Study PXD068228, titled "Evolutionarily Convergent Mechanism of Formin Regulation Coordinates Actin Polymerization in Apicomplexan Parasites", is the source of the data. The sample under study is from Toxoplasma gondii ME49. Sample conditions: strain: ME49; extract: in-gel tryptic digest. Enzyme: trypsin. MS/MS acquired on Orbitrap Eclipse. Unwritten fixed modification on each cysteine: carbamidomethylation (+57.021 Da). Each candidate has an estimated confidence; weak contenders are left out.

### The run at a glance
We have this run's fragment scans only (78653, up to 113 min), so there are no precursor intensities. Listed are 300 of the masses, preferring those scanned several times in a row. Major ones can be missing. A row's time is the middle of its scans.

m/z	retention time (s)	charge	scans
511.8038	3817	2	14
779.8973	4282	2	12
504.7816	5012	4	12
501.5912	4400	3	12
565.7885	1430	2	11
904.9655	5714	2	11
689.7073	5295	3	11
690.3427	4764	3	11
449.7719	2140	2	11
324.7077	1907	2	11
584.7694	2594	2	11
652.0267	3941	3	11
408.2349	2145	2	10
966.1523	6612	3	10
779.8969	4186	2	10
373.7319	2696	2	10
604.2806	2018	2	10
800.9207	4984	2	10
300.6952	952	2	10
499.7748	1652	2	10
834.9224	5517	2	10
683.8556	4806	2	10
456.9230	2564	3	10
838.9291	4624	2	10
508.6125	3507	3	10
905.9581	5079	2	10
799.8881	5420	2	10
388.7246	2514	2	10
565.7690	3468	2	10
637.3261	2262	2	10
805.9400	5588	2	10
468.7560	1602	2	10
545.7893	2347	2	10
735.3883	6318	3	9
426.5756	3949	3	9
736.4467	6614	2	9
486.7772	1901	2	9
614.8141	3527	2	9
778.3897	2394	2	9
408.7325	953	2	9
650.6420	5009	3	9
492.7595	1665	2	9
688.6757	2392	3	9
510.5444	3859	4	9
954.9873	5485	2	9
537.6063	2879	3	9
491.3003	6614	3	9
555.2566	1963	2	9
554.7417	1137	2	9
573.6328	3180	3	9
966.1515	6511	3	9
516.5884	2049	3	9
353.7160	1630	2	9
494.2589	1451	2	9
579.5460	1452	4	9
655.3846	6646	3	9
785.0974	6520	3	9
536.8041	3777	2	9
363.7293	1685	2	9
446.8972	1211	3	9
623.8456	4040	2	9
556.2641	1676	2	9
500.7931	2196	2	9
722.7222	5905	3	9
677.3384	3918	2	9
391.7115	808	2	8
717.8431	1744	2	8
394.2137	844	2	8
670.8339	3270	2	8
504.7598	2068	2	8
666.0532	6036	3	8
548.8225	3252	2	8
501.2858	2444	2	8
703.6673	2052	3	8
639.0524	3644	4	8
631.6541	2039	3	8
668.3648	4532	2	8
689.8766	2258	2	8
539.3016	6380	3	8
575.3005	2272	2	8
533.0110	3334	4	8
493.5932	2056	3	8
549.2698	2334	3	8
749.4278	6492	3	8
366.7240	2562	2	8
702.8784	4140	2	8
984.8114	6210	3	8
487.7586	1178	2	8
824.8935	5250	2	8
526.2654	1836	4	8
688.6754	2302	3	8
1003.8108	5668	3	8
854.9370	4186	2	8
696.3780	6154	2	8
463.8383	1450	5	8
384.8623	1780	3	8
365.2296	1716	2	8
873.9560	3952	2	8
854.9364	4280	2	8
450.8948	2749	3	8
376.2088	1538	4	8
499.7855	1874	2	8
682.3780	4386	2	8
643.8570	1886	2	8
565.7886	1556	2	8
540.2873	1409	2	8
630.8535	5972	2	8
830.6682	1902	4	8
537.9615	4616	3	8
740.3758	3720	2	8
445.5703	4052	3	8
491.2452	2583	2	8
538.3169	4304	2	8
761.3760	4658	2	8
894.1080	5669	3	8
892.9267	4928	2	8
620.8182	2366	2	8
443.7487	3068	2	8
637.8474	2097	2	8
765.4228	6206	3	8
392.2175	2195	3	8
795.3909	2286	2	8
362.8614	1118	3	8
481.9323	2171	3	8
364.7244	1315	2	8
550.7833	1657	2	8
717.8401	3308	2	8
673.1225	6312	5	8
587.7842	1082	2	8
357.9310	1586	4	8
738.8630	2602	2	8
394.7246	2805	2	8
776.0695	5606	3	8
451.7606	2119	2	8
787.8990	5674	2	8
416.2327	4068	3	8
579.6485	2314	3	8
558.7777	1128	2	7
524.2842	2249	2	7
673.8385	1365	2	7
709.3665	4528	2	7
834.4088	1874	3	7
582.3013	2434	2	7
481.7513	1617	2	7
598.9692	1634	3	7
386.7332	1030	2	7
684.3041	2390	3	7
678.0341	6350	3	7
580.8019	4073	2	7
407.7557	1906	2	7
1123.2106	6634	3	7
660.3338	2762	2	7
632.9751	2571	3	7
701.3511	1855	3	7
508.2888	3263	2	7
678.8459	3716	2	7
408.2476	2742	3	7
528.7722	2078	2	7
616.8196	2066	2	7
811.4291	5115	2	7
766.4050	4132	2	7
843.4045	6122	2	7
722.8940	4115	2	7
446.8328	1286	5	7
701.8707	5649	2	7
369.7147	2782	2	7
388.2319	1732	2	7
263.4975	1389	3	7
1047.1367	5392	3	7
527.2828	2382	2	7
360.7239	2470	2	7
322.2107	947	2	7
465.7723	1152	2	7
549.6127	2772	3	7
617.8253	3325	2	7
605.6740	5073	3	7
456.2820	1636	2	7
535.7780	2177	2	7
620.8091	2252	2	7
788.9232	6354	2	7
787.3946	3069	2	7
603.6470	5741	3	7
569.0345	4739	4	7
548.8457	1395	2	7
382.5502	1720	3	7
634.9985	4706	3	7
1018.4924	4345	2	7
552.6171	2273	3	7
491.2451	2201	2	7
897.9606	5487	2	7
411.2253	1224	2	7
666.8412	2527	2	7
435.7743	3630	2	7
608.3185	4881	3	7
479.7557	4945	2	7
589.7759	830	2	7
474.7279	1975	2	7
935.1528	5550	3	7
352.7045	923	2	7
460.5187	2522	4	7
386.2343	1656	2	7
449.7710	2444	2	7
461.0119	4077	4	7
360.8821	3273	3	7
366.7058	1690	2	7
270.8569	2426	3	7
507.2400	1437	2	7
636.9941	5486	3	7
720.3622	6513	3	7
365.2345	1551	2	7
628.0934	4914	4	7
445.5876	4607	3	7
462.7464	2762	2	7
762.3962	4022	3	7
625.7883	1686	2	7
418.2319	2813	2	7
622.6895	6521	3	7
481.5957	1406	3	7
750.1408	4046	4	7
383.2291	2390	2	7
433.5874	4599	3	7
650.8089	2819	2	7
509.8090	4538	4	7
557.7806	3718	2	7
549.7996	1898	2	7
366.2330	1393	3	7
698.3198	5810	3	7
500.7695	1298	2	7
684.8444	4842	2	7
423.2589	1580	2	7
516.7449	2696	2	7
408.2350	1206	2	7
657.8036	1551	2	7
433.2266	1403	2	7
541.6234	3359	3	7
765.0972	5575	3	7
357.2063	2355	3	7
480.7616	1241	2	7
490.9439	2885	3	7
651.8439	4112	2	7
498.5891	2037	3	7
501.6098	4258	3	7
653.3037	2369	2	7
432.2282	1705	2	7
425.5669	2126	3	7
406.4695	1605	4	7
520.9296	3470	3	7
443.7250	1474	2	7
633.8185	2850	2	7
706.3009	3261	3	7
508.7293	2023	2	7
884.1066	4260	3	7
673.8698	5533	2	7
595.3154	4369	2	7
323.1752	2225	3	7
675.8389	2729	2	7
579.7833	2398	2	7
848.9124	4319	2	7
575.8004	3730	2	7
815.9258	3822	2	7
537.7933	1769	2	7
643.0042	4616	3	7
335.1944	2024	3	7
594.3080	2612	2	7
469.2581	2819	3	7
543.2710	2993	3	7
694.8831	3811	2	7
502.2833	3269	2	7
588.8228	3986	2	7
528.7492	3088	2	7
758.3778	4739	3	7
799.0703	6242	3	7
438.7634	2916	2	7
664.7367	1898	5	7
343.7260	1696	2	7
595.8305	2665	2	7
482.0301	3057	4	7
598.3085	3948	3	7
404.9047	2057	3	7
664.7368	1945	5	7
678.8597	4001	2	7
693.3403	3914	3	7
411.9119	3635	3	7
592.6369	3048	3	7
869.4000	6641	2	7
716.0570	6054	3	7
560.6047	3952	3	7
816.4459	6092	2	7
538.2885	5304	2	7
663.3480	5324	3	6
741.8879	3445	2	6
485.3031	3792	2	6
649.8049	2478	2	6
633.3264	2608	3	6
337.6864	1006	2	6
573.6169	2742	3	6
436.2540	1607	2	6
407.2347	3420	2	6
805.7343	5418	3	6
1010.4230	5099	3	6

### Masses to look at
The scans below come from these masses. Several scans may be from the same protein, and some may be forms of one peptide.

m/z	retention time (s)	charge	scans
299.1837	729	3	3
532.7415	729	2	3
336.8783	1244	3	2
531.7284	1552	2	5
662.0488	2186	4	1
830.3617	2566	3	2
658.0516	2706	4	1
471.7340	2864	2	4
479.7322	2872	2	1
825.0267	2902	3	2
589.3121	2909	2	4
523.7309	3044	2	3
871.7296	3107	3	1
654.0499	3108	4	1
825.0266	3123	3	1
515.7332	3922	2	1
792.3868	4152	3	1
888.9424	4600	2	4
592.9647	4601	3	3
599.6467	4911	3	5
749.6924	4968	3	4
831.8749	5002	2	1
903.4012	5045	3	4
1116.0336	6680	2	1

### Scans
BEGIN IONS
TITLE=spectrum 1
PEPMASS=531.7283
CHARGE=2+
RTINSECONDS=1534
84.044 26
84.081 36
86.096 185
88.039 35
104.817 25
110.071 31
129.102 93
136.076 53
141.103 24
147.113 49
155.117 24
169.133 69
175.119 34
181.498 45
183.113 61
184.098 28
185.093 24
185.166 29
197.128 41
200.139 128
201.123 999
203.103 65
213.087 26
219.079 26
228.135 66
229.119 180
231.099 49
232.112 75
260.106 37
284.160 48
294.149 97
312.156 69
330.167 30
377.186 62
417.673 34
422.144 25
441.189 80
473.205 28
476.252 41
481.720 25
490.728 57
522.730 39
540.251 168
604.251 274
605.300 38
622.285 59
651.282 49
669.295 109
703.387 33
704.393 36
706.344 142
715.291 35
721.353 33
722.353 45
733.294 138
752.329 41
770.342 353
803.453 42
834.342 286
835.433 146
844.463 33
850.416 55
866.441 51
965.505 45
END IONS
Peak annotations: 147.113 = y1, 294.149 = y2, 441.189 = y3, 604.251 = y4, 733.294 = y5, 834.342 = y6, 417.673 = y6(2+), 229.119 = b2, 330.167 = b3, 129.102 = y1-18, 377.186 = y3-64, 540.251 = y4-64, 669.295 = y5-64, 715.291 = y5-18, 770.342 = y6-64, 312.156 = b3-18, 88.039 = a1, 201.123 = a2, 522.730 = p-18(2+), 203.103 = int. TE-28, 213.087 = int. TE-18, 231.099 = int. TE, 84.044 = immonium E-18, 84.081 = immonium K-17, 86.096 = immonium L/I, 136.076 = immonium Y
Interpretation: DLTEYM(ox)M(ox)K
Conf.: 99%
Other contenders: none
Source protein: Actin (ACT1, P53476)

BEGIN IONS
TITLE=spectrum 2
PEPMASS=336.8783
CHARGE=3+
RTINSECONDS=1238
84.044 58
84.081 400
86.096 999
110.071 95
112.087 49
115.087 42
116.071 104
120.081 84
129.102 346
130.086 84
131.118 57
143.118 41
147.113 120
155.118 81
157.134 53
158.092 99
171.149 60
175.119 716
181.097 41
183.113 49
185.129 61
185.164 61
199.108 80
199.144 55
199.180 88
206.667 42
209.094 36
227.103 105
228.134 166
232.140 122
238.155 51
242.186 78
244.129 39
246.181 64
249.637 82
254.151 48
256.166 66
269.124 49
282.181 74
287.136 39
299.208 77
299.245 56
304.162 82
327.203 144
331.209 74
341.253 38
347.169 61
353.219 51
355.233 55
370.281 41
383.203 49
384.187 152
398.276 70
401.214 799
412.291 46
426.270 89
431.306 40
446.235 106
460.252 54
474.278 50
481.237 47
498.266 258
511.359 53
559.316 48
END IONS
Peak annotations: 175.119 = y1, 304.162 = y2, 401.214 = y3, 498.266 = y4, 249.637 = y4(2+), 242.186 = b2, 341.253 = b3, 511.359 = b5, 158.092 = y1-17, 287.136 = y2-17, 383.203 = y3-18, 384.187 = y3-17, 481.237 = y4-17, 171.149 = int. VV-28, 199.108 = int. PE-28, 199.144 = int. VV, 209.094 = int. PE-18, 227.103 = int. PE, 398.276 = int. KVVA, 84.044 = immonium E-18, 84.081 = immonium K-17, 86.096 = immonium L/I, 112.087 = immonium R-17
Interpretation: IKVVAPPER
Conf.: 98%
Other contenders: none
Source protein: Actin (ACT1, P53476)

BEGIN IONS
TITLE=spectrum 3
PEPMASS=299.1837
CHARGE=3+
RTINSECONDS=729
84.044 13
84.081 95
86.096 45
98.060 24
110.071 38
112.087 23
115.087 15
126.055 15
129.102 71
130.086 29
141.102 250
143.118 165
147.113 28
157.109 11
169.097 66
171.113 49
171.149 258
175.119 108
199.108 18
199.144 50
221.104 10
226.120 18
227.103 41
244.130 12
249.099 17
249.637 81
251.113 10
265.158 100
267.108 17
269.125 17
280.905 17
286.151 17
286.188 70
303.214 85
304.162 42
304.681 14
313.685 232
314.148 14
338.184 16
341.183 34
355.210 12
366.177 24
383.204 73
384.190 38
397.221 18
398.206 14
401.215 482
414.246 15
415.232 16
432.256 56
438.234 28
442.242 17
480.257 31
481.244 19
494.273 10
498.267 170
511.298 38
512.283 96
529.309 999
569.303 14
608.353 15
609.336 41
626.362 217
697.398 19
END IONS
Peak annotations: 147.113 = y1, 303.214 = y2, 432.256 = y3, 529.309 = y4, 265.158 = y4(2+), 626.362 = y5, 313.685 = y5(2+), 697.398 = y6, 199.144 = b2, 129.102 = y1-18, 130.086 = y1-17, 286.188 = y2-17, 414.246 = y3-18, 415.232 = y3-17, 511.298 = y4-18, 512.283 = y4-17, 608.353 = y5-18, 609.336 = y5-17, 304.681 = y5-18(2+), 171.149 = a2, 141.102 = int. AP-28, 143.118 = int. VA-28, 169.097 = int. AP, 171.113 = int. VA, 199.108 = int. PE-28, 227.103 = int. PE, 286.151 = int. ER, 383.204 = int. PER, 480.257 = int. PPER, 84.044 = immonium E-18, 84.081 = immonium K-17, 112.087 = immonium R-17
Interpretation: VVAPPERK
Conf.: 99%
Other contenders: none
Source protein: Actin (ACT1, P53476)

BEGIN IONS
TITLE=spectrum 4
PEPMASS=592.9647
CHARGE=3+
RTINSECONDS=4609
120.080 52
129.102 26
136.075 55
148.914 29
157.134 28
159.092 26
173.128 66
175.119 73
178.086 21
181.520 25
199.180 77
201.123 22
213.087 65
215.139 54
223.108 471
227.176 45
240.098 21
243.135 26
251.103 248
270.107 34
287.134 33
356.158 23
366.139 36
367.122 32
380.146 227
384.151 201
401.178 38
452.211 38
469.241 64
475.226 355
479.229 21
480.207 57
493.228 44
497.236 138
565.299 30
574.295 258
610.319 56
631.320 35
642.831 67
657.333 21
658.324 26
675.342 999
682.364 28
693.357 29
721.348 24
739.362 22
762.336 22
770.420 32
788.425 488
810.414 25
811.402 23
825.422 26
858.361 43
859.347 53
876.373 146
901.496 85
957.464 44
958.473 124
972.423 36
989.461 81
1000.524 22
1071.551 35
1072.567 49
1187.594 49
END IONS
Peak annotations: 175.119 = y1, 475.226 = y4, 574.295 = y5, 675.342 = y6, 788.425 = y7, 1072.567 = y10, 1187.594 = y11, 642.831 = y12(2+), 251.103 = b2, 380.146 = b3, 493.228 = b4, 762.336 = b7, 876.373 = b8, 989.461 = b9, 287.134 = y2-17, 401.178 = y3-17, 657.333 = y6-18, 770.420 = y7-18, 858.361 = b8-18, 859.347 = b8-17, 972.423 = b9-17, 223.108 = a2, 173.128 = int. TV-28, 199.180 = int. II-28, 201.123 = int. TV, 213.087 = int. PD, 215.139 = int. IT, 227.176 = int. II, 243.135 = int. EL, 270.107 = int. PDG, 384.151 = int. PDGN, 497.236 = int. PDGNI, 610.319 = int. PDGNII, 136.075 = immonium Y
Interpretation: SYELPDGNIITVGNER
Conf.: 99%
Other contenders: none
Source protein: Actin (ACT1, P53476)

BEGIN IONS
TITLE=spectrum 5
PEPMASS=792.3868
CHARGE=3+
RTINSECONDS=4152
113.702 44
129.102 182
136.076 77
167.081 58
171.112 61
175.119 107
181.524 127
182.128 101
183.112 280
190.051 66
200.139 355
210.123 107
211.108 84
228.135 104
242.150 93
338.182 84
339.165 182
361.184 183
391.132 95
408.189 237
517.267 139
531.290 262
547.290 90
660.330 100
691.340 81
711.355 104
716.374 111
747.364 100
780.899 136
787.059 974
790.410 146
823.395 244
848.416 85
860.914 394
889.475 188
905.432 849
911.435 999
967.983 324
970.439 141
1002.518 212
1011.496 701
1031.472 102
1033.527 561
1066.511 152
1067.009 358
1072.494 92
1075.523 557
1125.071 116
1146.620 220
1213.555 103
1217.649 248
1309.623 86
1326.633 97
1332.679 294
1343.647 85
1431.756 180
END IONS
Peak annotations: 175.119 = y1, 361.184 = y3, 531.290 = y5, 660.330 = y6, 823.395 = y7, 970.439 = y8, 1066.511 = y20(2+), 691.340 = b6, 790.410 = b7, 889.475 = b8, 1146.620 = b11, 136.076 = immonium Y, 1067.009 = y20(2+) isotope
Interpretation: KDLYGNVVLSGGTTM(ox)YEGIGER
Conf.: 99%
Other contenders: none
Source protein: Actin (ACT1, P53476)

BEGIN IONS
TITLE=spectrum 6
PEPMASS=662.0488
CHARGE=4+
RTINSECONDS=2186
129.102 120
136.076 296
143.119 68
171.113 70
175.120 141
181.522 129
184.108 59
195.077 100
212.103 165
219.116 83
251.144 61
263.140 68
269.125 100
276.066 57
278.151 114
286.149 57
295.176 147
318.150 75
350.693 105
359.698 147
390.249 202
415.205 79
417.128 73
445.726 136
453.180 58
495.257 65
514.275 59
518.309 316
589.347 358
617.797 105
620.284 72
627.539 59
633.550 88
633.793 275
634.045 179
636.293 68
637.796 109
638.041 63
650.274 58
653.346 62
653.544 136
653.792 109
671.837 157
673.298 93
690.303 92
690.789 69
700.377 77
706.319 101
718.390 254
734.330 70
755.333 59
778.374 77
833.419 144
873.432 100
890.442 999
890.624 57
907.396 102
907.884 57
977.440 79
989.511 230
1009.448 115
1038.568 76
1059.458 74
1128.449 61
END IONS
Peak annotations: 175.120 = y1, 390.249 = y3, 518.309 = y4, 589.347 = y5, 295.176 = y5(2+), 718.390 = y6, 359.698 = y6(2+), 833.419 = y7, 890.442 = y8, 445.726 = y8(2+), 989.511 = y9, 495.257 = y9(2+), 778.374 = y13(2+), 1009.448 = y17(2+), 673.298 = y17(3+), 706.319 = y18(3+), 755.333 = y19(3+), 212.103 = b2, 269.125 = b3, 251.144 = y4-17(2+), 700.377 = y6-18, 350.693 = y6-18(2+), 977.440 = y17-64(2+), 195.077 = b2-17, 184.108 = a2, 143.119 = int. GI-28, 171.113 = int. GI, 263.140 = int. YV, 276.066 = int. DC, 318.150 = int. GIM(ox), 415.205 = int. PGIM(ox), 514.275 = int. PGIM(ox)V, 136.076 = immonium Y
Interpretation: NPGIM(ox)VGM(ox)EEKDCYVGDEAQSKR
Conf.: 99%
Other contenders: none
Source protein: Actin (ACT1, P53476)

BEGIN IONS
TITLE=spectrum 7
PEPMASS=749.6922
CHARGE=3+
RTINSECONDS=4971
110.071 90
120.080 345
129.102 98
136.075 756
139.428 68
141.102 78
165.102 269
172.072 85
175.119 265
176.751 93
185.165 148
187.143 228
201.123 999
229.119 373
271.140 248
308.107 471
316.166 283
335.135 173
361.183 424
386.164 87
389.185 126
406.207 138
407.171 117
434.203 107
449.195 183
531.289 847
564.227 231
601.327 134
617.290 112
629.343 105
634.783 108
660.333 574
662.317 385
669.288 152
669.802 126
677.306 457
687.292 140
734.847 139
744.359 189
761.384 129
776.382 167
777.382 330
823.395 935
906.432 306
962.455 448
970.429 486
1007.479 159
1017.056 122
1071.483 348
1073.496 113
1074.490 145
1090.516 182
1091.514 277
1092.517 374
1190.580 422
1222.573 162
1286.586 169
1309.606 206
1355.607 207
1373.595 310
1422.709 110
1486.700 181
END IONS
Compared with scan 5, the neutral mass is about 128.08 Da lighter. Shared peaks include scan 5's y1, y3, y5, y6, y7 and y8. Moved by the same mass: that scan's b7 to 662.317 (b6 here), b8 to 761.384 (b7 here).
Peak annotations: 175.119 = y1, 361.183 = y3, 531.289 = y5, 660.333 = y6, 823.395 = y7, 970.429 = y8, 1071.483 = y9, 1286.586 = y12, 1373.595 = y13, 687.292 = y13(2+), 1486.700 = y14, 229.119 = b2, 449.195 = b4, 662.317 = b6, 761.384 = b7, 906.432 = y8-64, 1007.479 = y9-64, 1222.573 = y12-64, 634.783 = y12-18(2+), 1309.606 = y13-64, 1355.607 = y13-18, 734.847 = y14-18(2+), 744.359 = b7-17, 201.123 = a2, 172.072 = int. GN, 271.140 = int. GNV, 335.135 = int. YGN, 434.203 = int. YGNV, 136.075 = immonium Y
Interpretation: DLYGNVVLSGGTTM(ox)YEGIGER
Conf.: 99%
Other contenders: none
Source protein: Actin (ACT1, P53476)

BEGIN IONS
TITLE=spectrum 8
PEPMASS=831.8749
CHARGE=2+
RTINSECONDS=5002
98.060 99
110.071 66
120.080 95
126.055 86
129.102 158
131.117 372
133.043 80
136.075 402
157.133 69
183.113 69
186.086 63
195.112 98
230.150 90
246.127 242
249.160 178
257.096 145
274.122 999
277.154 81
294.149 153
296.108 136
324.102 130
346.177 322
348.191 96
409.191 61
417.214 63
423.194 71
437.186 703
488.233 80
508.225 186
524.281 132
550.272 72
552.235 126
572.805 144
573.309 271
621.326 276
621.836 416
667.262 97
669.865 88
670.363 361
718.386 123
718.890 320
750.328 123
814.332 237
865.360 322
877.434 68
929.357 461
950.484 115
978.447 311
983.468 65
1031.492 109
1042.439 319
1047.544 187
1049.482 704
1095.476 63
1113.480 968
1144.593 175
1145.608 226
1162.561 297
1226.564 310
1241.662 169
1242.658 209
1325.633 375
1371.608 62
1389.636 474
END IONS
Peak annotations: 294.149 = y2, 423.194 = y3, 552.235 = y4, 667.262 = y5, 814.332 = y6, 929.357 = y7, 1042.439 = y8, 1113.480 = y9, 1226.564 = y10, 1389.636 = y11, 274.122 = b2, 437.186 = b3, 550.272 = b4, 129.102 = y1-18, 230.150 = y2-64, 488.233 = y4-64, 750.328 = y6-64, 865.360 = y7-64, 978.447 = y8-64, 1049.482 = y9-64, 1095.476 = y9-18, 1162.561 = y10-64, 1325.633 = y11-64, 1371.608 = y11-18, 246.127 = a2, 409.191 = a3, 249.160 = int. YI-28, 277.154 = int. YI, 296.108 = int. CY-28, 324.102 = int. CY, 348.191 = int. YIA, 508.225 = int. CYIA, 120.080 = immonium F, 133.043 = immonium C(cam), 136.075 = immonium Y
Interpretation: LCYIALDFDEEM(ox)K
Conf.: 99%
Other contenders: none
Source protein: Actin (ACT1, P53476)

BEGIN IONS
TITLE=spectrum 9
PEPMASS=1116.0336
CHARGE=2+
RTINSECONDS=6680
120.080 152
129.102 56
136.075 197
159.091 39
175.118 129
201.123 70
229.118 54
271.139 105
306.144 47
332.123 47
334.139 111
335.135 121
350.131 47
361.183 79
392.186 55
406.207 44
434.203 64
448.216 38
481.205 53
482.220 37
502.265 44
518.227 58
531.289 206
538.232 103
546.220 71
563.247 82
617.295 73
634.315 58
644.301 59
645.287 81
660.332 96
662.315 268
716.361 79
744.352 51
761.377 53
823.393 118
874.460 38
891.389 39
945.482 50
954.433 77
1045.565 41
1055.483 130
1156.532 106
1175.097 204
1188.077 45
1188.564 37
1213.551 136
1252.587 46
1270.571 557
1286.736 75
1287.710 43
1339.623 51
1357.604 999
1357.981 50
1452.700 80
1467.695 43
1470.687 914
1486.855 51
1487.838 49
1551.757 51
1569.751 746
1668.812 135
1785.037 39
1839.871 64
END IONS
Relative to scan 7, the neutral mass is about 16.00 Da lighter. The peaks in common include that scan's b2, b6, b7, y1, y3, y5, y6 and y7. Shifted by that mass: that scan's y8 to 954.433, y9 to 1055.483, y12 to 1270.571, y13 to 1357.604, y14 to 1470.687.
Peak annotations: 175.118 = y1, 361.183 = y3, 531.289 = y5, 660.332 = y6, 823.393 = y7, 954.433 = y8, 1055.483 = y9, 1156.532 = y10, 1213.551 = y11, 1270.571 = y12, 1357.604 = y13, 1470.687 = y14, 1569.751 = y15, 1668.812 = y16, 1839.871 = y18, 229.118 = b2, 392.186 = b3, 563.247 = b5, 662.315 = b6, 761.377 = b7, 874.460 = b8, 1551.757 = y15-18, 546.220 = b5-17, 644.301 = b6-18, 645.287 = b6-17, 744.352 = b7-17, 201.123 = a2, 634.315 = a6, 271.139 = int. GNV, 332.123 = int. YEG-18, 335.135 = int. YGN, 350.131 = int. YEG, 434.203 = int. YGNV, 448.216 = int. LYGN, 136.075 = immonium Y
Interpretation: DLYGNVVLSGGTTMYEGIGER
Conf.: 99%
Other contenders: none
Source protein: Actin (ACT1, P53476)

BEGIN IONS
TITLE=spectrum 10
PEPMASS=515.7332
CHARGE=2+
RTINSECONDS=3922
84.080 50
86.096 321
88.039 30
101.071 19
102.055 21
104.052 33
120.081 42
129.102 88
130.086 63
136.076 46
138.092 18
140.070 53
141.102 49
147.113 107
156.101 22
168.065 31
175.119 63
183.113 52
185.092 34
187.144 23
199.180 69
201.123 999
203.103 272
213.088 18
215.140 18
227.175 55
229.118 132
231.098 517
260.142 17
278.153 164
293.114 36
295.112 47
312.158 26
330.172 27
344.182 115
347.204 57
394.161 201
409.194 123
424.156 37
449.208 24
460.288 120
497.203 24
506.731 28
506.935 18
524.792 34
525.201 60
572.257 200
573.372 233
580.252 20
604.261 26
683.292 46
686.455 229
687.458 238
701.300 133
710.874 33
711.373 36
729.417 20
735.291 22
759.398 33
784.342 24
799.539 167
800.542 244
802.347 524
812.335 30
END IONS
Relative to scan 1, the neutral mass is about 31.99 Da lighter. Shared peaks include that scan's b2 and y1. Shifted by that mass: that scan's y3 to 409.194, y4 to 572.257, y5 to 701.300, y6 to 802.347.
Peak annotations: 147.113 = y1, 278.153 = y2, 409.194 = y3, 572.257 = y4, 701.300 = y5, 802.347 = y6, 229.118 = b2, 129.102 = y1-18, 130.086 = y1-17, 260.142 = y2-18, 683.292 = y5-18, 784.342 = y6-18, 312.158 = b3-18, 604.261 = b5-18, 88.039 = a1, 201.123 = a2, 506.731 = p-18(2+), 203.103 = int. TE-28, 213.088 = int. TE-18, 231.098 = int. TE, 293.114 = int. EY, 295.112 = int. YM, 394.161 = int. TEY, 424.156 = int. EYM, 525.201 = int. TEYM, 84.080 = immonium K-17, 86.096 = immonium L/I, 102.055 = immonium E, 104.052 = immonium M, 136.076 = immonium Y
Interpretation: DLTEYMMK
Conf.: 99%
Other contenders: none
Source protein: Actin (ACT1, P53476)
Probable co-eluting peptide: TLELIVSVR/2 at m/z 515.32, with 175.119 = y1, 215.140 = b2, 344.182 = b3, 460.288 = y4, 573.372 = y5, 686.455 = y6

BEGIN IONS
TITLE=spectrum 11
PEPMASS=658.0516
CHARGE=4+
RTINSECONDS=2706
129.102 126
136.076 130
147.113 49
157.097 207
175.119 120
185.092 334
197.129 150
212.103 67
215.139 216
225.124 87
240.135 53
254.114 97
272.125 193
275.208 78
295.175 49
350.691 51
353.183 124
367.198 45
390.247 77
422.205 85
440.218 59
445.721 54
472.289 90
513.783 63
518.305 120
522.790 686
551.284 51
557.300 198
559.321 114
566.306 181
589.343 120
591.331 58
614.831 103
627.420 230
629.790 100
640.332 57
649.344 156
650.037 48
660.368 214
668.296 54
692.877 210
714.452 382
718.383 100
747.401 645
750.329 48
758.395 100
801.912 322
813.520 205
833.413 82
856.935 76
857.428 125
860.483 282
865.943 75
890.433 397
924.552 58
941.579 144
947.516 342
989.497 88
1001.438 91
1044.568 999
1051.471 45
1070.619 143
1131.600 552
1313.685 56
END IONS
Compared with scan 6, the neutral mass is about 15.99 Da lighter. Shared peaks include scan 6's y4, y5, y5(2+), y6, y7, y8, y8(2+) and y9. Moved by the same mass, divided by the ion's charge: scan 6's y17(2+) to 1001.438.
Peak annotations: 175.119 = y1, 390.247 = y3, 518.305 = y4, 589.343 = y5, 295.175 = y5(2+), 718.383 = y6, 240.135 = y6(3+), 833.413 = y7, 890.433 = y8, 445.721 = y8(2+), 989.497 = y9, 1001.438 = y17(2+), 212.103 = b2, 350.691 = y6-18(2+), 136.076 = immonium Y
Interpretation: NPGIM(ox)VGMEEKDCYVGDEAQSKR
Conf.: 85%
Other contenders: NPGIMVGM(ox)EEKDCYVGDEAQSKR, probability 5%
Too few site-determining ions to place the modification firmly.
Source protein: Actin (ACT1, P53476)
Probable co-eluting peptide: SPSPSLSTSPLSR/2 at m/z 658.34, with 185.092 = b2, 272.125 = b3, 472.289 = y4, 559.321 = y5, 660.368 = y6, 747.401 = y7, 860.483 = y8, 947.516 = y9, 1044.568 = y10, 1131.600 = y11

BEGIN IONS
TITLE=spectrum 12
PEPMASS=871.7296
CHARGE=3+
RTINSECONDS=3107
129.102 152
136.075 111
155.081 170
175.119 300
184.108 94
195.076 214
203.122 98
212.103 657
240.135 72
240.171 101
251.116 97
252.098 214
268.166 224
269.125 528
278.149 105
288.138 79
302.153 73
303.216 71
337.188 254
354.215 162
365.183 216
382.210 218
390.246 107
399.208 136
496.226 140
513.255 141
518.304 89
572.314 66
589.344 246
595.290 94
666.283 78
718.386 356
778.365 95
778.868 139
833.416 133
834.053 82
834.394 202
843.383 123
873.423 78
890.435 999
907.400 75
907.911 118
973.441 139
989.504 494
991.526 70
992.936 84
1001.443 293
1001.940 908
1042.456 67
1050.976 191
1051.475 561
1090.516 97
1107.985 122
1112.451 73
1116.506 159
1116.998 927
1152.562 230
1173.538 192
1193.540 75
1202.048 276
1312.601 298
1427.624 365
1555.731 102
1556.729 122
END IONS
Compared with scan 11, the neutral mass is about 16.01 Da lighter. Shared peaks include that scan's y3, y4, y5, y6, y7, y8, y9 and y17(2+).
Peak annotations: 175.119 = y1, 303.216 = y2, 390.246 = y3, 518.304 = y4, 589.344 = y5, 718.386 = y6, 833.416 = y7, 890.435 = y8, 989.504 = y9, 1152.562 = y10, 1312.601 = y11, 1427.624 = y12, 1555.731 = y13, 778.365 = y13(2+), 907.400 = y15(2+), 1001.443 = y17(2+), 1050.976 = y18(2+), 1116.506 = y19(2+), 212.103 = b2, 269.125 = b3, 382.210 = b4, 513.255 = b5, 572.314 = y5-17, 873.423 = y8-17, 992.936 = y17-17(2+), 1042.456 = y18-17(2+), 1107.985 = y19-17(2+), 195.076 = b2-17, 251.116 = b3-18, 252.098 = b3-17, 365.183 = b4-17, 496.226 = b5-17, 595.290 = b6-17, 184.108 = a2, 354.215 = a4, 155.081 = int. PG, 268.166 = int. PGI, 288.138 = int. MVG, 302.153 = int. GIM, 399.208 = int. PGIM, 136.075 = immonium Y, 778.868 = y13(2+) isotope, 1556.729 = y13 isotope
Interpretation: NPGIMVGMEEKDCYVGDEAQSKR
Conf.: 99%
Other contenders: none
Source protein: Actin (ACT1, P53476)

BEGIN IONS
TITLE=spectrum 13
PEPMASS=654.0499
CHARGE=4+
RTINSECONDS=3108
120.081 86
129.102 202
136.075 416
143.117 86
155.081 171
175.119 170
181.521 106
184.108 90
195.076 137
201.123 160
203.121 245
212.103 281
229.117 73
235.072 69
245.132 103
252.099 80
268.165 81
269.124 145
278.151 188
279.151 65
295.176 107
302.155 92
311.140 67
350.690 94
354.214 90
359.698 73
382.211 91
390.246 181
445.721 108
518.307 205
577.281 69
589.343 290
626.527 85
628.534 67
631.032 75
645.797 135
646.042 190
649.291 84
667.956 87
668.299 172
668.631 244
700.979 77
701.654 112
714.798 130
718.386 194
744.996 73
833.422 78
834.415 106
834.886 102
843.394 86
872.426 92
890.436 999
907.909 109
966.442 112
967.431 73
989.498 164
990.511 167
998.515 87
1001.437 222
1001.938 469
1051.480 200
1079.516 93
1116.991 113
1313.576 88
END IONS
The same neutral mass as scan 12, at another charge and at about the same time. Shared peaks include that scan's y3, y4, y5, y6, y7, y8, y9 and y17(2+).
Peak annotations: 175.119 = y1, 390.246 = y3, 518.307 = y4, 589.343 = y5, 295.176 = y5(2+), 718.386 = y6, 359.698 = y6(2+), 833.422 = y7, 890.436 = y8, 445.721 = y8(2+), 989.498 = y9, 1001.437 = y17(2+), 667.956 = y17(3+), 700.979 = y18(3+), 212.103 = b2, 269.124 = b3, 382.211 = b4, 350.690 = y6-18(2+), 872.426 = y8-18, 195.076 = b2-17, 252.099 = b3-17, 184.108 = a2, 354.214 = a4, 155.081 = int. PG, 245.132 = int. IM, 268.165 = int. PGI, 302.155 = int. GIM, 136.075 = immonium Y, 1001.938 = y17(2+) isotope
Interpretation: NPGIMVGMEEKDCYVGDEAQSKR
Conf.: 99%
Other contenders: none
Source protein: Actin (ACT1, P53476)

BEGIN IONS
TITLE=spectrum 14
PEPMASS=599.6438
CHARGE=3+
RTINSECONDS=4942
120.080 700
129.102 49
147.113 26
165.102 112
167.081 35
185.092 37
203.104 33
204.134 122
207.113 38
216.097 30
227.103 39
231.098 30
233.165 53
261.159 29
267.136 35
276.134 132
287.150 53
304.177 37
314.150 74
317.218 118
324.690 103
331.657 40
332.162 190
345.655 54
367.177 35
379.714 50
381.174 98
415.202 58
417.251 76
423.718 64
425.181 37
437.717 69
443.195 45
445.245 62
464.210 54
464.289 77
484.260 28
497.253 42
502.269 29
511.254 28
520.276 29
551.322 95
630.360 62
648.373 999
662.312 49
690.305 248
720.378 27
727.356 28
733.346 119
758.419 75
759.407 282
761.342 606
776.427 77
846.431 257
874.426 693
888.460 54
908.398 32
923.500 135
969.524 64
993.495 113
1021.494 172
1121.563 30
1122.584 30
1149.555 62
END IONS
Peak annotations: 147.113 = y1, 204.134 = y2, 317.218 = y3, 464.289 = y4, 551.322 = y5, 648.373 = y6, 324.690 = y6(2+), 776.427 = y7, 923.500 = y8, 445.245 = y12(3+), 304.177 = b2, 464.210 = b3, 690.305 = b5, 345.655 = b5(2+), 761.342 = b6, 381.174 = b6(2+), 874.426 = b7, 437.717 = b7(2+), 1021.494 = b8, 511.254 = b8(2+), 1149.555 = b9, 129.102 = y1-18, 630.360 = y6-18, 758.419 = y7-18, 759.407 = y7-17, 379.714 = y7-18(2+), 287.150 = b2-17, 662.312 = a5, 733.346 = a6, 846.431 = a7, 993.495 = a8, 1121.563 = a9, 167.081 = int. PS-18, 185.092 = int. PS, 227.103 = int. PE, 233.165 = int. LF-28, 261.159 = int. LF, 276.134 = int. FQ, 314.150 = int. PSF-18, 332.162 = int. PSF, 502.269 = int. PSFLG, 120.080 = immonium F
Interpretation: FRCPEALFQPSFLGK
Conf.: 99%
Other contenders: none
Source protein: Actin (ACT1, P53476)

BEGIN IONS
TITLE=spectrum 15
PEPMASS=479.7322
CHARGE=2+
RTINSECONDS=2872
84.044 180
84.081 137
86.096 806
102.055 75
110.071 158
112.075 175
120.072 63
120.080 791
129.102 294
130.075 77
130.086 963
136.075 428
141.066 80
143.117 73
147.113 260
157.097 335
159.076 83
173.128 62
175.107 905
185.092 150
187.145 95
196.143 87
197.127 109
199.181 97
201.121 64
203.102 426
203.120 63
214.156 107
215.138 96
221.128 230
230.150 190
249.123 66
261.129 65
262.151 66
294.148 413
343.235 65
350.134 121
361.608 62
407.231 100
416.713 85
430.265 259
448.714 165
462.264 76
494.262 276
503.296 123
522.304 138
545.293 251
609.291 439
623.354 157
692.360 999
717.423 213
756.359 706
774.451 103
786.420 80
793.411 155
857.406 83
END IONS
Peak annotations: 147.113 = y1, 294.148 = y2, 407.231 = y3, 494.262 = y4, 609.291 = y5, 756.359 = y6, 857.406 = y7, 203.102 = b2, 129.102 = y1-18, 130.086 = y1-17, 230.150 = y2-64, 343.235 = y3-64, 430.265 = y4-64, 545.293 = y5-64, 692.360 = y6-64, 793.411 = y7-64, 185.092 = b2-18, 175.107 = a2, 173.128 = int. SI-28, 201.121 = int. SI, 221.128 = int. TF-28, 249.123 = int. TF, 261.129 = int. IM(ox), 350.134 = int. FDS, 84.081 = immonium K-17, 86.096 = immonium L/I, 120.080 = immonium F
Interpretation: TTFDSIM(ox)K
Conf.: 99%
Other contenders: none
Source protein: Actin (ACT1, P53476)

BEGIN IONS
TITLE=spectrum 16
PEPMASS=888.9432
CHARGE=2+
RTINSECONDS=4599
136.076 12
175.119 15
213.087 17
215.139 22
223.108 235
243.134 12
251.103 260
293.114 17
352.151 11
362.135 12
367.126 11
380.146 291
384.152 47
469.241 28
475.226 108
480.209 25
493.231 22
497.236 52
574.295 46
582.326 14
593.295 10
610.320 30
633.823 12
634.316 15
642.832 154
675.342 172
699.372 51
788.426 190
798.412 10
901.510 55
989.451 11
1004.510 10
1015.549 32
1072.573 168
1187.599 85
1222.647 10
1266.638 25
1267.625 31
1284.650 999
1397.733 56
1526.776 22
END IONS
The same neutral mass as scan 4, in a different charge state and at about the same time. The peaks in common include scan 4's y1, y4, y5, y6, y7, y10, y11 and y12(2+).
Peak annotations: 175.119 = y1, 475.226 = y4, 574.295 = y5, 675.342 = y6, 788.426 = y7, 901.510 = y8, 1015.549 = y9, 1072.573 = y10, 1187.599 = y11, 1284.650 = y12, 642.832 = y12(2+), 1397.733 = y13, 699.372 = y13(2+), 1526.776 = y14, 251.103 = b2, 380.146 = b3, 493.231 = b4, 989.451 = b9, 1266.638 = y12-18, 1267.625 = y12-17, 633.823 = y12-18(2+), 634.316 = y12-17(2+), 362.135 = b3-18, 223.108 = a2, 352.151 = a3, 213.087 = int. PD, 215.139 = int. IT, 243.134 = int. EL, 293.114 = int. YE, 384.152 = int. PDGN, 497.236 = int. PDGNI, 610.320 = int. PDGNII, 136.076 = immonium Y
Interpretation: SYELPDGNIITVGNER
Conf.: 99%
Other contenders: none
Source protein: Actin (ACT1, P53476)

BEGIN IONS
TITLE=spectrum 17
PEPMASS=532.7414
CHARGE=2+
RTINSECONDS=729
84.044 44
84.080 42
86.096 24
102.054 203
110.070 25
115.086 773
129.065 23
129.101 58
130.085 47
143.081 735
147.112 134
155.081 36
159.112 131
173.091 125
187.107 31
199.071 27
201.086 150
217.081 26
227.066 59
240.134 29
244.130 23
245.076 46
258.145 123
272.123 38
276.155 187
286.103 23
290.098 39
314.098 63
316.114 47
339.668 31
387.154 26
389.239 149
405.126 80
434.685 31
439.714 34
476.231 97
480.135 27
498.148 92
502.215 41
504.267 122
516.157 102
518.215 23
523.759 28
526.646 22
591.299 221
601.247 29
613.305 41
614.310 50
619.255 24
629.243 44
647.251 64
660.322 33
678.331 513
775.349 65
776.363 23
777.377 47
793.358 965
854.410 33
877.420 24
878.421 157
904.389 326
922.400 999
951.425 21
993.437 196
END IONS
Peak annotations: 147.112 = y1, 276.155 = y2, 389.239 = y3, 504.267 = y4, 591.299 = y5, 678.331 = y6, 339.668 = y6(2+), 793.358 = y7, 922.400 = y8, 993.437 = y9, 143.081 = b2, 272.123 = b3, 387.154 = b4, 129.101 = y1-18, 130.085 = y1-17, 258.145 = y2-18, 660.322 = y6-18, 775.349 = y7-18, 904.389 = y8-18, 115.086 = a2, 244.130 = a3, 173.091 = int. AE-28, 201.086 = int. AE, 217.081 = int. ED-28, 227.066 = int. ED-18, 245.076 = int. ED, 290.098 = int. DSS, 316.114 = int. AED, 405.126 = int. DSSD, 84.044 = immonium E-18, 84.080 = immonium K-17, 86.096 = immonium L/I, 102.054 = immonium E
Interpretation: AAEDSSDIEK
Conf.: 99%
Other contenders: none
Source protein: Actin (ACT1, P53476)

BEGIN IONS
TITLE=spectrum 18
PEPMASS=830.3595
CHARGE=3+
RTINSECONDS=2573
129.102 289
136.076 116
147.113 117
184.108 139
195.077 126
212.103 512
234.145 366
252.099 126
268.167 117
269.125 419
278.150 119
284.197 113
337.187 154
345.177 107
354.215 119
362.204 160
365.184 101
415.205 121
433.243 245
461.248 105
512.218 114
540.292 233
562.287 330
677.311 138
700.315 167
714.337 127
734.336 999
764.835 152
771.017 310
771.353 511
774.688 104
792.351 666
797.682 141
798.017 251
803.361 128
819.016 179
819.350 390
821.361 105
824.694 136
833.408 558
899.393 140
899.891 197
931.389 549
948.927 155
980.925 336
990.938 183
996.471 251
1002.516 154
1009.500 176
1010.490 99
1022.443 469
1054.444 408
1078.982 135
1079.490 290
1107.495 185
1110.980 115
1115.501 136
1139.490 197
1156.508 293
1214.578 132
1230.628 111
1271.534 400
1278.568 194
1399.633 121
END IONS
Relative to scan 6, this peptide measures about 156.11 Da lighter. Recurring here: scan 6's b2 and b3. Moved by the same mass: that scan's y3 to 234.145 (y2 here), y4 to 362.204 (y3 here), y5 to 433.243 (y4 here), y6 to 562.287 (y5 here), y7 to 677.311 (y6 here).
Peak annotations: 147.113 = y1, 234.145 = y2, 362.204 = y3, 433.243 = y4, 562.287 = y5, 677.311 = y6, 734.336 = y7, 833.408 = y8, 996.471 = y9, 1156.508 = y10, 1271.534 = y11, 1399.633 = y12, 700.315 = y12(2+), 764.835 = y13(2+), 931.389 = y16(2+), 980.925 = y17(2+), 1054.444 = y18(2+), 1110.980 = y19(2+), 1139.490 = y20(2+), 792.351 = y21(3+), 212.103 = b2, 269.125 = b3, 129.102 = y1-18, 345.177 = y3-17, 899.393 = y16-64(2+), 948.927 = y17-64(2+), 1022.443 = y18-64(2+), 1078.982 = y19-64(2+), 1107.495 = y20-64(2+), 195.077 = b2-17, 252.099 = b3-17, 365.184 = b4-17, 512.218 = b5-17, 184.108 = a2, 824.694 = p-17(3+), 268.167 = int. PGI, 415.205 = int. PGIM(ox), 136.076 = immonium Y, 899.891 = y16-64(2+) isotope, 1079.490 = y19-64(2+) isotope
Interpretation: NPGIM(ox)VGM(ox)EEKDCYVGDEAQSK
Conf.: 99%
Other contenders: none
Source protein: Actin (ACT1, P53476)

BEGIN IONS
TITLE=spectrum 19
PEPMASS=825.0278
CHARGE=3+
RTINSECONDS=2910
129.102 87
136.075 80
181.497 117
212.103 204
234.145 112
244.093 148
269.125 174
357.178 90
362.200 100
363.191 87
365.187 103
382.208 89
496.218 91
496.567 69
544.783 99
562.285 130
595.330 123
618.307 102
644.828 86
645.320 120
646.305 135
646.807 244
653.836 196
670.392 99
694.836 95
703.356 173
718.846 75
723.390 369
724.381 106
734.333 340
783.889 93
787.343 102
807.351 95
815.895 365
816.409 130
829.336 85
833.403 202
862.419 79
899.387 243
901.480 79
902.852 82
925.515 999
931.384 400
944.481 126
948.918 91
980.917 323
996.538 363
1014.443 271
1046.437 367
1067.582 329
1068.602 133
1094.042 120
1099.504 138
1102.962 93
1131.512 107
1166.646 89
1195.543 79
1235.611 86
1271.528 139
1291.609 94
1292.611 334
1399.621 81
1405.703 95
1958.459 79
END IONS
Compared with scan 18, the neutral mass is about 16.00 Da lighter. Shared peaks include that scan's y3, y5, y7, y8, y11, y12, y16(2+) and y17(2+). Shifted by that mass, divided by the ion's charge: scan 18's y18(2+) to 1046.437.
Peak annotations: 234.145 = y2, 362.200 = y3, 562.285 = y5, 734.333 = y7, 833.403 = y8, 1271.528 = y11, 1399.621 = y12, 931.384 = y16(2+), 980.917 = y17(2+), 1046.437 = y18(2+), 212.103 = b2, 269.125 = b3, 382.208 = b4, 129.102 = y1-18, 899.387 = y16-64(2+), 948.918 = y17-64(2+), 1014.443 = y18-64(2+), 365.187 = b4-17, 496.218 = b5-17, 136.075 = immonium Y
Interpretation: NPGIMVGM(ox)EEKDCYVGDEAQSK
Conf.: 99%
Other contenders: none
Source protein: Actin (ACT1, P53476)

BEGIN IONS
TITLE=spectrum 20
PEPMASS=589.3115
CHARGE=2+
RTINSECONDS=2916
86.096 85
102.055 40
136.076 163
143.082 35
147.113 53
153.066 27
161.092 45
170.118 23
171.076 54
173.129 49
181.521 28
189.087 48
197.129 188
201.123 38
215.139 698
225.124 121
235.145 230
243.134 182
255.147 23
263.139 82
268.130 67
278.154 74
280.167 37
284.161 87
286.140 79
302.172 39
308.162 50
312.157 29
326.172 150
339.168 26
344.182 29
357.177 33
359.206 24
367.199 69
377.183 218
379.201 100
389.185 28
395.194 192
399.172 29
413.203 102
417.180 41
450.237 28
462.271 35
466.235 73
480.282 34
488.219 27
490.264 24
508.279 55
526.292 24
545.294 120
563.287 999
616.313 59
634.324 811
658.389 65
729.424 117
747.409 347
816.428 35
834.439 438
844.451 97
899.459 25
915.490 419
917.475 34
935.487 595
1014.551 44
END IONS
Peak annotations: 147.113 = y1, 278.154 = y2, 379.201 = y3, 466.235 = y4, 563.287 = y5, 634.324 = y6, 747.409 = y7, 834.439 = y8, 935.487 = y9, 243.134 = b2, 344.182 = b3, 616.313 = y6-18, 816.428 = y8-18, 917.475 = y9-18, 225.124 = b2-18, 326.172 = b3-18, 413.203 = b4-18, 526.292 = b5-18, 102.055 = a1, 215.139 = a2, 161.092 = int. TS-28, 171.076 = int. TS-18, 173.129 = int. SL-28, 189.087 = int. TS, 201.123 = int. SL, 268.130 = int. PST-18, 284.161 = int. LTS-18, 286.140 = int. PST, 302.172 = int. LTS, 357.177 = int. APST, 417.180 = int. PSTM, 86.096 = immonium L/I
Interpretation: ELTSLAPSTMK
Conf.: 99%
Other contenders: none
Source protein: Actin (ACT1, P53476)
Probable co-eluting peptide: YVADALSVSPR/2 at m/z 589.31, with 263.139 = b2, 359.206 = y3, 658.389 = y6, 729.424 = y7, 844.451 = y8, 915.490 = y9

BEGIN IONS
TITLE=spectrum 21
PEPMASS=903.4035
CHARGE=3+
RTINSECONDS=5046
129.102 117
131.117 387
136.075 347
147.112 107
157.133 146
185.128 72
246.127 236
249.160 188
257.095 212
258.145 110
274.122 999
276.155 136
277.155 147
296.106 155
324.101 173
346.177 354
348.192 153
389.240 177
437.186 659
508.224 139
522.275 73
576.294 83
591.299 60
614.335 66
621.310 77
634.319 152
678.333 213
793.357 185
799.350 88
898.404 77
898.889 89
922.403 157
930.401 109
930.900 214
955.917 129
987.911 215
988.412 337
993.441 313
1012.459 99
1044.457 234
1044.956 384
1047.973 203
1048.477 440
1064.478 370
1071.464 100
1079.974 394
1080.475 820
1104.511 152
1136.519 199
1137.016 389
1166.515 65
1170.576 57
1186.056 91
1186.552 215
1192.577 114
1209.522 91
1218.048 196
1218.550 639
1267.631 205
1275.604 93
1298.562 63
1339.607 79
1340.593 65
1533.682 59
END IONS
Against scan 8, this peptide measures about 1045.45 Da heavier. Recurring here: that scan's b2 and b3. Moved by the same mass: that scan's y2 to 1339.607 (y12 here).
Peak annotations: 147.112 = y1, 276.155 = y2, 389.240 = y3, 591.299 = y5, 678.333 = y6, 793.357 = y7, 922.403 = y8, 993.441 = y9, 1064.478 = y10, 1192.577 = y11, 1339.607 = y12, 799.350 = y14(2+), 930.401 = y16(2+), 987.911 = y17(2+), 1044.457 = y18(2+), 1079.974 = y19(2+), 1136.519 = y20(2+), 1218.048 = y21(2+), 274.122 = b2, 437.186 = b3, 621.310 = b5, 129.102 = y1-18, 258.145 = y2-18, 1275.604 = y12-64, 898.404 = y16-64(2+), 955.917 = y17-64(2+), 1012.459 = y18-64(2+), 1047.973 = y19-64(2+), 1071.464 = y19-17(2+), 1104.511 = y20-64(2+), 1186.056 = y21-64(2+), 1209.522 = y21-17(2+), 246.127 = a2, 157.133 = int. IA-28, 185.128 = int. IA, 249.160 = int. YI-28, 277.155 = int. YI, 296.106 = int. CY-28, 324.101 = int. CY, 348.192 = int. YIA, 508.224 = int. CYIA, 136.075 = immonium Y, 930.900 = y16(2+) isotope, 988.412 = y17(2+) isotope, 1044.956 = y18(2+) isotope, 1048.477 = y19-64(2+) isotope, 1080.475 = y19(2+) isotope, 1137.016 = y20(2+) isotope, 1186.552 = y21-64(2+) isotope
Interpretation: LCYIALDFDEEM(ox)KAAEDSSDIEK
Conf.: 99%
Other contenders: none
Source protein: Actin (ACT1, P53476)

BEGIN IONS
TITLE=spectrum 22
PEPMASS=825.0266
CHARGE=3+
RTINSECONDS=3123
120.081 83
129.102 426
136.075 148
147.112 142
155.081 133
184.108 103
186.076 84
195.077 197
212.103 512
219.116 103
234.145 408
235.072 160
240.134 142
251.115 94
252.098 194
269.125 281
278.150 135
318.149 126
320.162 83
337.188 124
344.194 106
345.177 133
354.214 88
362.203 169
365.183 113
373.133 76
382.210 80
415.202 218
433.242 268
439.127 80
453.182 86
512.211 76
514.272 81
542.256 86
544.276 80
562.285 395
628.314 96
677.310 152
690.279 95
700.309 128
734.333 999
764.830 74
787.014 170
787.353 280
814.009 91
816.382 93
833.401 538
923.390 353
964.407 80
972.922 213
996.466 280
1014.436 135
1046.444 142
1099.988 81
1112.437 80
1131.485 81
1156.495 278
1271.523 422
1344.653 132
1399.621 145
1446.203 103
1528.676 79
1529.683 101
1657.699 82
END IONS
The same precursor as scan 19, but 4 min later. A modification may sit on another residue here, which would move the fragments between the two sites. Shared peaks include that scan's y2, y3, y5, y7, y8, y11, y12 and y18(2+).
Peak annotations: 147.112 = y1, 234.145 = y2, 362.203 = y3, 433.242 = y4, 562.285 = y5, 677.310 = y6, 734.333 = y7, 833.401 = y8, 996.466 = y9, 1156.495 = y10, 1271.523 = y11, 1399.621 = y12, 700.309 = y12(2+), 1528.676 = y13, 764.830 = y13(2+), 1657.699 = y14, 923.390 = y16(2+), 972.922 = y17(2+), 1046.444 = y18(2+), 1131.485 = y20(2+), 787.014 = y21(3+), 212.103 = b2, 269.125 = b3, 382.210 = b4, 628.314 = b6, 816.382 = b8, 129.102 = y1-18, 344.194 = y3-18, 345.177 = y3-17, 544.276 = y5-18, 964.407 = y17-17(2+), 1014.436 = y18-64(2+), 195.077 = b2-17, 251.115 = b3-18, 252.098 = b3-17, 365.183 = b4-17, 184.108 = a2, 354.214 = a4, 155.081 = int. PG, 318.149 = int. GIM(ox), 320.162 = int. YVG, 373.133 = int. GDEA, 415.202 = int. PGIM(ox), 439.127 = int. DCY, 514.272 = int. PGIM(ox)V, 136.075 = immonium Y, 787.353 = y21(3+) isotope, 1529.683 = y13 isotope
Interpretation: NPGIM(ox)VGMEEKDCYVGDEAQSK
Conf.: 99%
Other contenders: none
Source protein: Actin (ACT1, P53476)

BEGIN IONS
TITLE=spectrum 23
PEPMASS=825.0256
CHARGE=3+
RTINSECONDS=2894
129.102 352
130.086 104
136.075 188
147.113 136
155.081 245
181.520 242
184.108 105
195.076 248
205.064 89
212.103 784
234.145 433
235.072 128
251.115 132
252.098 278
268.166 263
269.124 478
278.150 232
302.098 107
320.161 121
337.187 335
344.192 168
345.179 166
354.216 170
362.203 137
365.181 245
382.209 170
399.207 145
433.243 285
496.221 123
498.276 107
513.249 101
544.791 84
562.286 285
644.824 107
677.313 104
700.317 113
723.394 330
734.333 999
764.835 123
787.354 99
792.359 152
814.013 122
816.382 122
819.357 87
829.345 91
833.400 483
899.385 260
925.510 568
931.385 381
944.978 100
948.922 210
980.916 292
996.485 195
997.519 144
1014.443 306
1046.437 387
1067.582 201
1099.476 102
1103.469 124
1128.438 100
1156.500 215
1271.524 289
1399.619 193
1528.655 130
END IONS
The same precursor as scan 22, but 4 min earlier. A modification may sit on another residue here, which would move the fragments between the two sites. The peaks in common include that scan's y8, y10, y11, y12, y12(2+), y13, y13(2+) and y18(2+).
Peak annotations: 147.113 = y1, 234.145 = y2, 362.203 = y3, 433.243 = y4, 562.286 = y5, 677.313 = y6, 734.333 = y7, 833.400 = y8, 1156.500 = y10, 1271.524 = y11, 1399.619 = y12, 700.317 = y12(2+), 1528.655 = y13, 764.835 = y13(2+), 829.345 = y14(2+), 931.385 = y16(2+), 980.916 = y17(2+), 1046.437 = y18(2+), 212.103 = b2, 269.124 = b3, 382.209 = b4, 513.249 = b5, 816.382 = b8, 129.102 = y1-18, 130.086 = y1-17, 344.192 = y3-18, 345.179 = y3-17, 899.385 = y16-64(2+), 948.922 = y17-64(2+), 1014.443 = y18-64(2+), 195.076 = b2-17, 251.115 = b3-18, 252.098 = b3-17, 365.181 = b4-17, 496.221 = b5-17, 184.108 = a2, 354.216 = a4, 819.357 = p-17(3+), 155.081 = int. PG, 205.064 = int. GM(ox), 268.166 = int. PGI, 302.098 = int. GDE, 320.161 = int. YVG, 399.207 = int. PGIM, 498.276 = int. PGIMV, 136.075 = immonium Y
Interpretation: NPGIMVGM(ox)EEKDCYVGDEAQSK
Conf.: 99%
Other contenders: none
Source protein: Actin (ACT1, P53476)

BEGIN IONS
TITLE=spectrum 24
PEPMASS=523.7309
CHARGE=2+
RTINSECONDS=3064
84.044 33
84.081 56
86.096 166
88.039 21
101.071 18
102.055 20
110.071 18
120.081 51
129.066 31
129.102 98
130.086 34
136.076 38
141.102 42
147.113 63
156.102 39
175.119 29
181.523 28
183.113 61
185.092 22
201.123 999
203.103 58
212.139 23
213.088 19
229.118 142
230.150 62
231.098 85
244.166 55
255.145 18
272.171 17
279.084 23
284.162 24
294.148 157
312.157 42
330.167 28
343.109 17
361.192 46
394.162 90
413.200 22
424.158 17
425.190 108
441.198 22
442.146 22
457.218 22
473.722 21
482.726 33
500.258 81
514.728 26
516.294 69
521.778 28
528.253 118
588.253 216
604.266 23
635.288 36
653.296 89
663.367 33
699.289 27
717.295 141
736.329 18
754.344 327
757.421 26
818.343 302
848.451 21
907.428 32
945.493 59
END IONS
Against scan 1, the neutral mass is about 15.99 Da lighter. Shared peaks include scan 1's b2, b3, y1 and y2. Moved by the same mass: scan 1's y3 to 425.190, y4 to 588.253, y5 to 717.295, y6 to 818.343.
Peak annotations: 147.113 = y1, 294.148 = y2, 425.190 = y3, 588.253 = y4, 717.295 = y5, 818.343 = y6, 229.118 = b2, 330.167 = b3, 129.102 = y1-18, 130.086 = y1-17, 230.150 = y2-64, 361.192 = y3-64, 653.296 = y5-64, 699.289 = y5-18, 754.344 = y6-64, 312.157 = b3-18, 441.198 = b4-18, 604.266 = b5-18, 88.039 = a1, 201.123 = a2, 514.728 = p-18(2+), 203.103 = int. TE-28, 213.088 = int. TE-18, 231.098 = int. TE, 279.084 = int. MM(ox), 394.162 = int. TEY, 442.146 = int. YMM(ox), 84.044 = immonium E-18, 84.081 = immonium K-17, 86.096 = immonium L/I, 102.055 = immonium E, 136.076 = immonium Y
Interpretation: DLTEYMM(ox)K
Conf.: 95%
Other contenders: none
Source protein: Actin (ACT1, P53476)
Probable co-eluting peptide: RGEGGAPPGQFPFPR/3 at m/z 523.94, with 175.119 = y1, 272.171 = y2, 457.218 = b5, 516.294 = y4, 528.253 = b6, 945.493 = y8

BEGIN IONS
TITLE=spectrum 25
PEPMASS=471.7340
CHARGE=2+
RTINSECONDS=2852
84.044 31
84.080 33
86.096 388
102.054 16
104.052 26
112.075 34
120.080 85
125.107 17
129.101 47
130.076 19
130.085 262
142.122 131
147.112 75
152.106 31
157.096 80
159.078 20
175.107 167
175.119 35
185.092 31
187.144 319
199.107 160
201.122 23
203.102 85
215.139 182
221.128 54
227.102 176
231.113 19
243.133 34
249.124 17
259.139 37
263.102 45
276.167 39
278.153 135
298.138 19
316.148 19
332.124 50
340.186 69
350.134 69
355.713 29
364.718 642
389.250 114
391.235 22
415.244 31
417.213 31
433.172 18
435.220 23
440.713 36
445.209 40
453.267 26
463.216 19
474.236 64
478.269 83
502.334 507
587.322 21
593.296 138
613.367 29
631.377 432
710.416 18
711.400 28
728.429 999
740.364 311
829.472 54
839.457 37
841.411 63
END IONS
Compared with scan 15, the neutral mass is about 16.00 Da lighter. Shared peaks include that scan's b2 and y1. Moved by the same mass: scan 15's y2 to 278.153, y3 to 391.235, y4 to 478.269, y5 to 593.296, y6 to 740.364.
Peak annotations: 147.112 = y1, 278.153 = y2, 391.235 = y3, 478.269 = y4, 593.296 = y5, 740.364 = y6, 841.411 = y7, 203.102 = b2, 129.101 = y1-18, 130.085 = y1-17, 185.092 = b2-18, 175.107 = a2, 463.216 = p-17(2+), 298.138 = int. DSI-18, 316.148 = int. DSI, 332.124 = int. FDS-18, 350.134 = int. FDS, 84.080 = immonium K-17, 86.096 = immonium L/I, 104.052 = immonium M, 120.080 = immonium F
Interpretation: TTFDSIMK
Conf.: 99%
Other contenders: none
Source protein: Actin (ACT1, P53476)

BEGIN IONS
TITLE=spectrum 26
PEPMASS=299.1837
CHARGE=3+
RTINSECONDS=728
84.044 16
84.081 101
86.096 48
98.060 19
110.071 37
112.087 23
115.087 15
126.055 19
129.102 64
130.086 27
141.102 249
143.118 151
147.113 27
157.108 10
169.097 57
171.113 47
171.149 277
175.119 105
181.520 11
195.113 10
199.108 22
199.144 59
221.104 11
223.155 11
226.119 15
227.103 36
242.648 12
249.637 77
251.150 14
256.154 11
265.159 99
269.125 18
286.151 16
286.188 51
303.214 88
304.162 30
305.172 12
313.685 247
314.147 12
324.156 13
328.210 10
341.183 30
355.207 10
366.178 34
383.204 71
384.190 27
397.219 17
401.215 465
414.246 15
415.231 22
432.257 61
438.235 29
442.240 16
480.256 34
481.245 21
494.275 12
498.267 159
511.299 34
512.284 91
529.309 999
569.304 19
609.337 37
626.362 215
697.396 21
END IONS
The same precursor as scan 3 and at about the same time. The peaks in common include that scan's y1, y2, y3, y4, y4(2+), y5, y5(2+) and y6.
Peak annotations: 147.113 = y1, 303.214 = y2, 432.257 = y3, 529.309 = y4, 265.159 = y4(2+), 626.362 = y5, 313.685 = y5(2+), 697.396 = y6, 199.144 = b2, 129.102 = y1-18, 130.086 = y1-17, 286.188 = y2-17, 414.246 = y3-18, 415.231 = y3-17, 511.299 = y4-18, 512.284 = y4-17, 256.154 = y4-18(2+), 609.337 = y5-17, 305.172 = y5-17(2+), 171.149 = a2, 141.102 = int. AP-28, 143.118 = int. VA-28, 169.097 = int. AP, 171.113 = int. VA, 195.113 = int. PP, 199.108 = int. PE-28, 227.103 = int. PE, 286.151 = int. ER, 324.156 = int. PPE, 383.204 = int. PER, 480.256 = int. PPER, 84.044 = immonium E-18, 84.081 = immonium K-17, 112.087 = immonium R-17
Interpretation: VVAPPERK
Conf.: 99%
Other contenders: none
Source protein: Actin (ACT1, P53476)

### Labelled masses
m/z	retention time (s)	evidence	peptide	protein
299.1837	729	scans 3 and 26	VVAPPERK	ACT1
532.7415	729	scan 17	AAEDSSDIEK	ACT1
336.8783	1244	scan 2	IKVVAPPER	ACT1
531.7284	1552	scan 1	DLTEYM(ox)M(ox)K	ACT1
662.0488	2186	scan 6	NPGIM(ox)VGM(ox)EEKDCYVGDEAQSKR	ACT1
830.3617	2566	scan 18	NPGIM(ox)VGM(ox)EEKDCYVGDEAQSK	ACT1
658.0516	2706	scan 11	NPGIM(ox)VGMEEKDCYVGDEAQSKR (site uncertain)	ACT1
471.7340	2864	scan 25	TTFDSIMK	ACT1
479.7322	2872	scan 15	TTFDSIM(ox)K	ACT1
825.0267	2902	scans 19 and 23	NPGIMVGM(ox)EEKDCYVGDEAQSK	ACT1
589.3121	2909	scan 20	ELTSLAPSTMK	ACT1
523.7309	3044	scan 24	DLTEYMM(ox)K	ACT1
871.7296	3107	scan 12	NPGIMVGMEEKDCYVGDEAQSKR	ACT1
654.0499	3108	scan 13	NPGIMVGMEEKDCYVGDEAQSKR	ACT1
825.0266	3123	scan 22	NPGIM(ox)VGMEEKDCYVGDEAQSK	ACT1
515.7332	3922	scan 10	DLTEYMMK	ACT1
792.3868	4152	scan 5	KDLYGNVVLSGGTTM(ox)YEGIGER	ACT1
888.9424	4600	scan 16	SYELPDGNIITVGNER	ACT1
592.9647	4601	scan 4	SYELPDGNIITVGNER	ACT1
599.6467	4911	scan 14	FRCPEALFQPSFLGK	ACT1
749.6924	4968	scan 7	DLYGNVVLSGGTTM(ox)YEGIGER	ACT1
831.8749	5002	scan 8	LCYIALDFDEEM(ox)K	ACT1
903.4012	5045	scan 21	LCYIALDFDEEM(ox)KAAEDSSDIEK	ACT1
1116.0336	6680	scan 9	DLYGNVVLSGGTTMYEGIGER	ACT1

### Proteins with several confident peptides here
- Scans 1, 2, 3, 4, 5, 6, 7, 8, 9, 10, 11, 12, 13, 14, 15, 16, 17, 18, 19, 20, 21, 22, 23, 24, 25 and 26: 14 peptides of Actin (ACT1, P53476). These scans cover residues 41-63, 185-192, 217-270, 278-285, 292-313 and 317-337 of its 376 residues.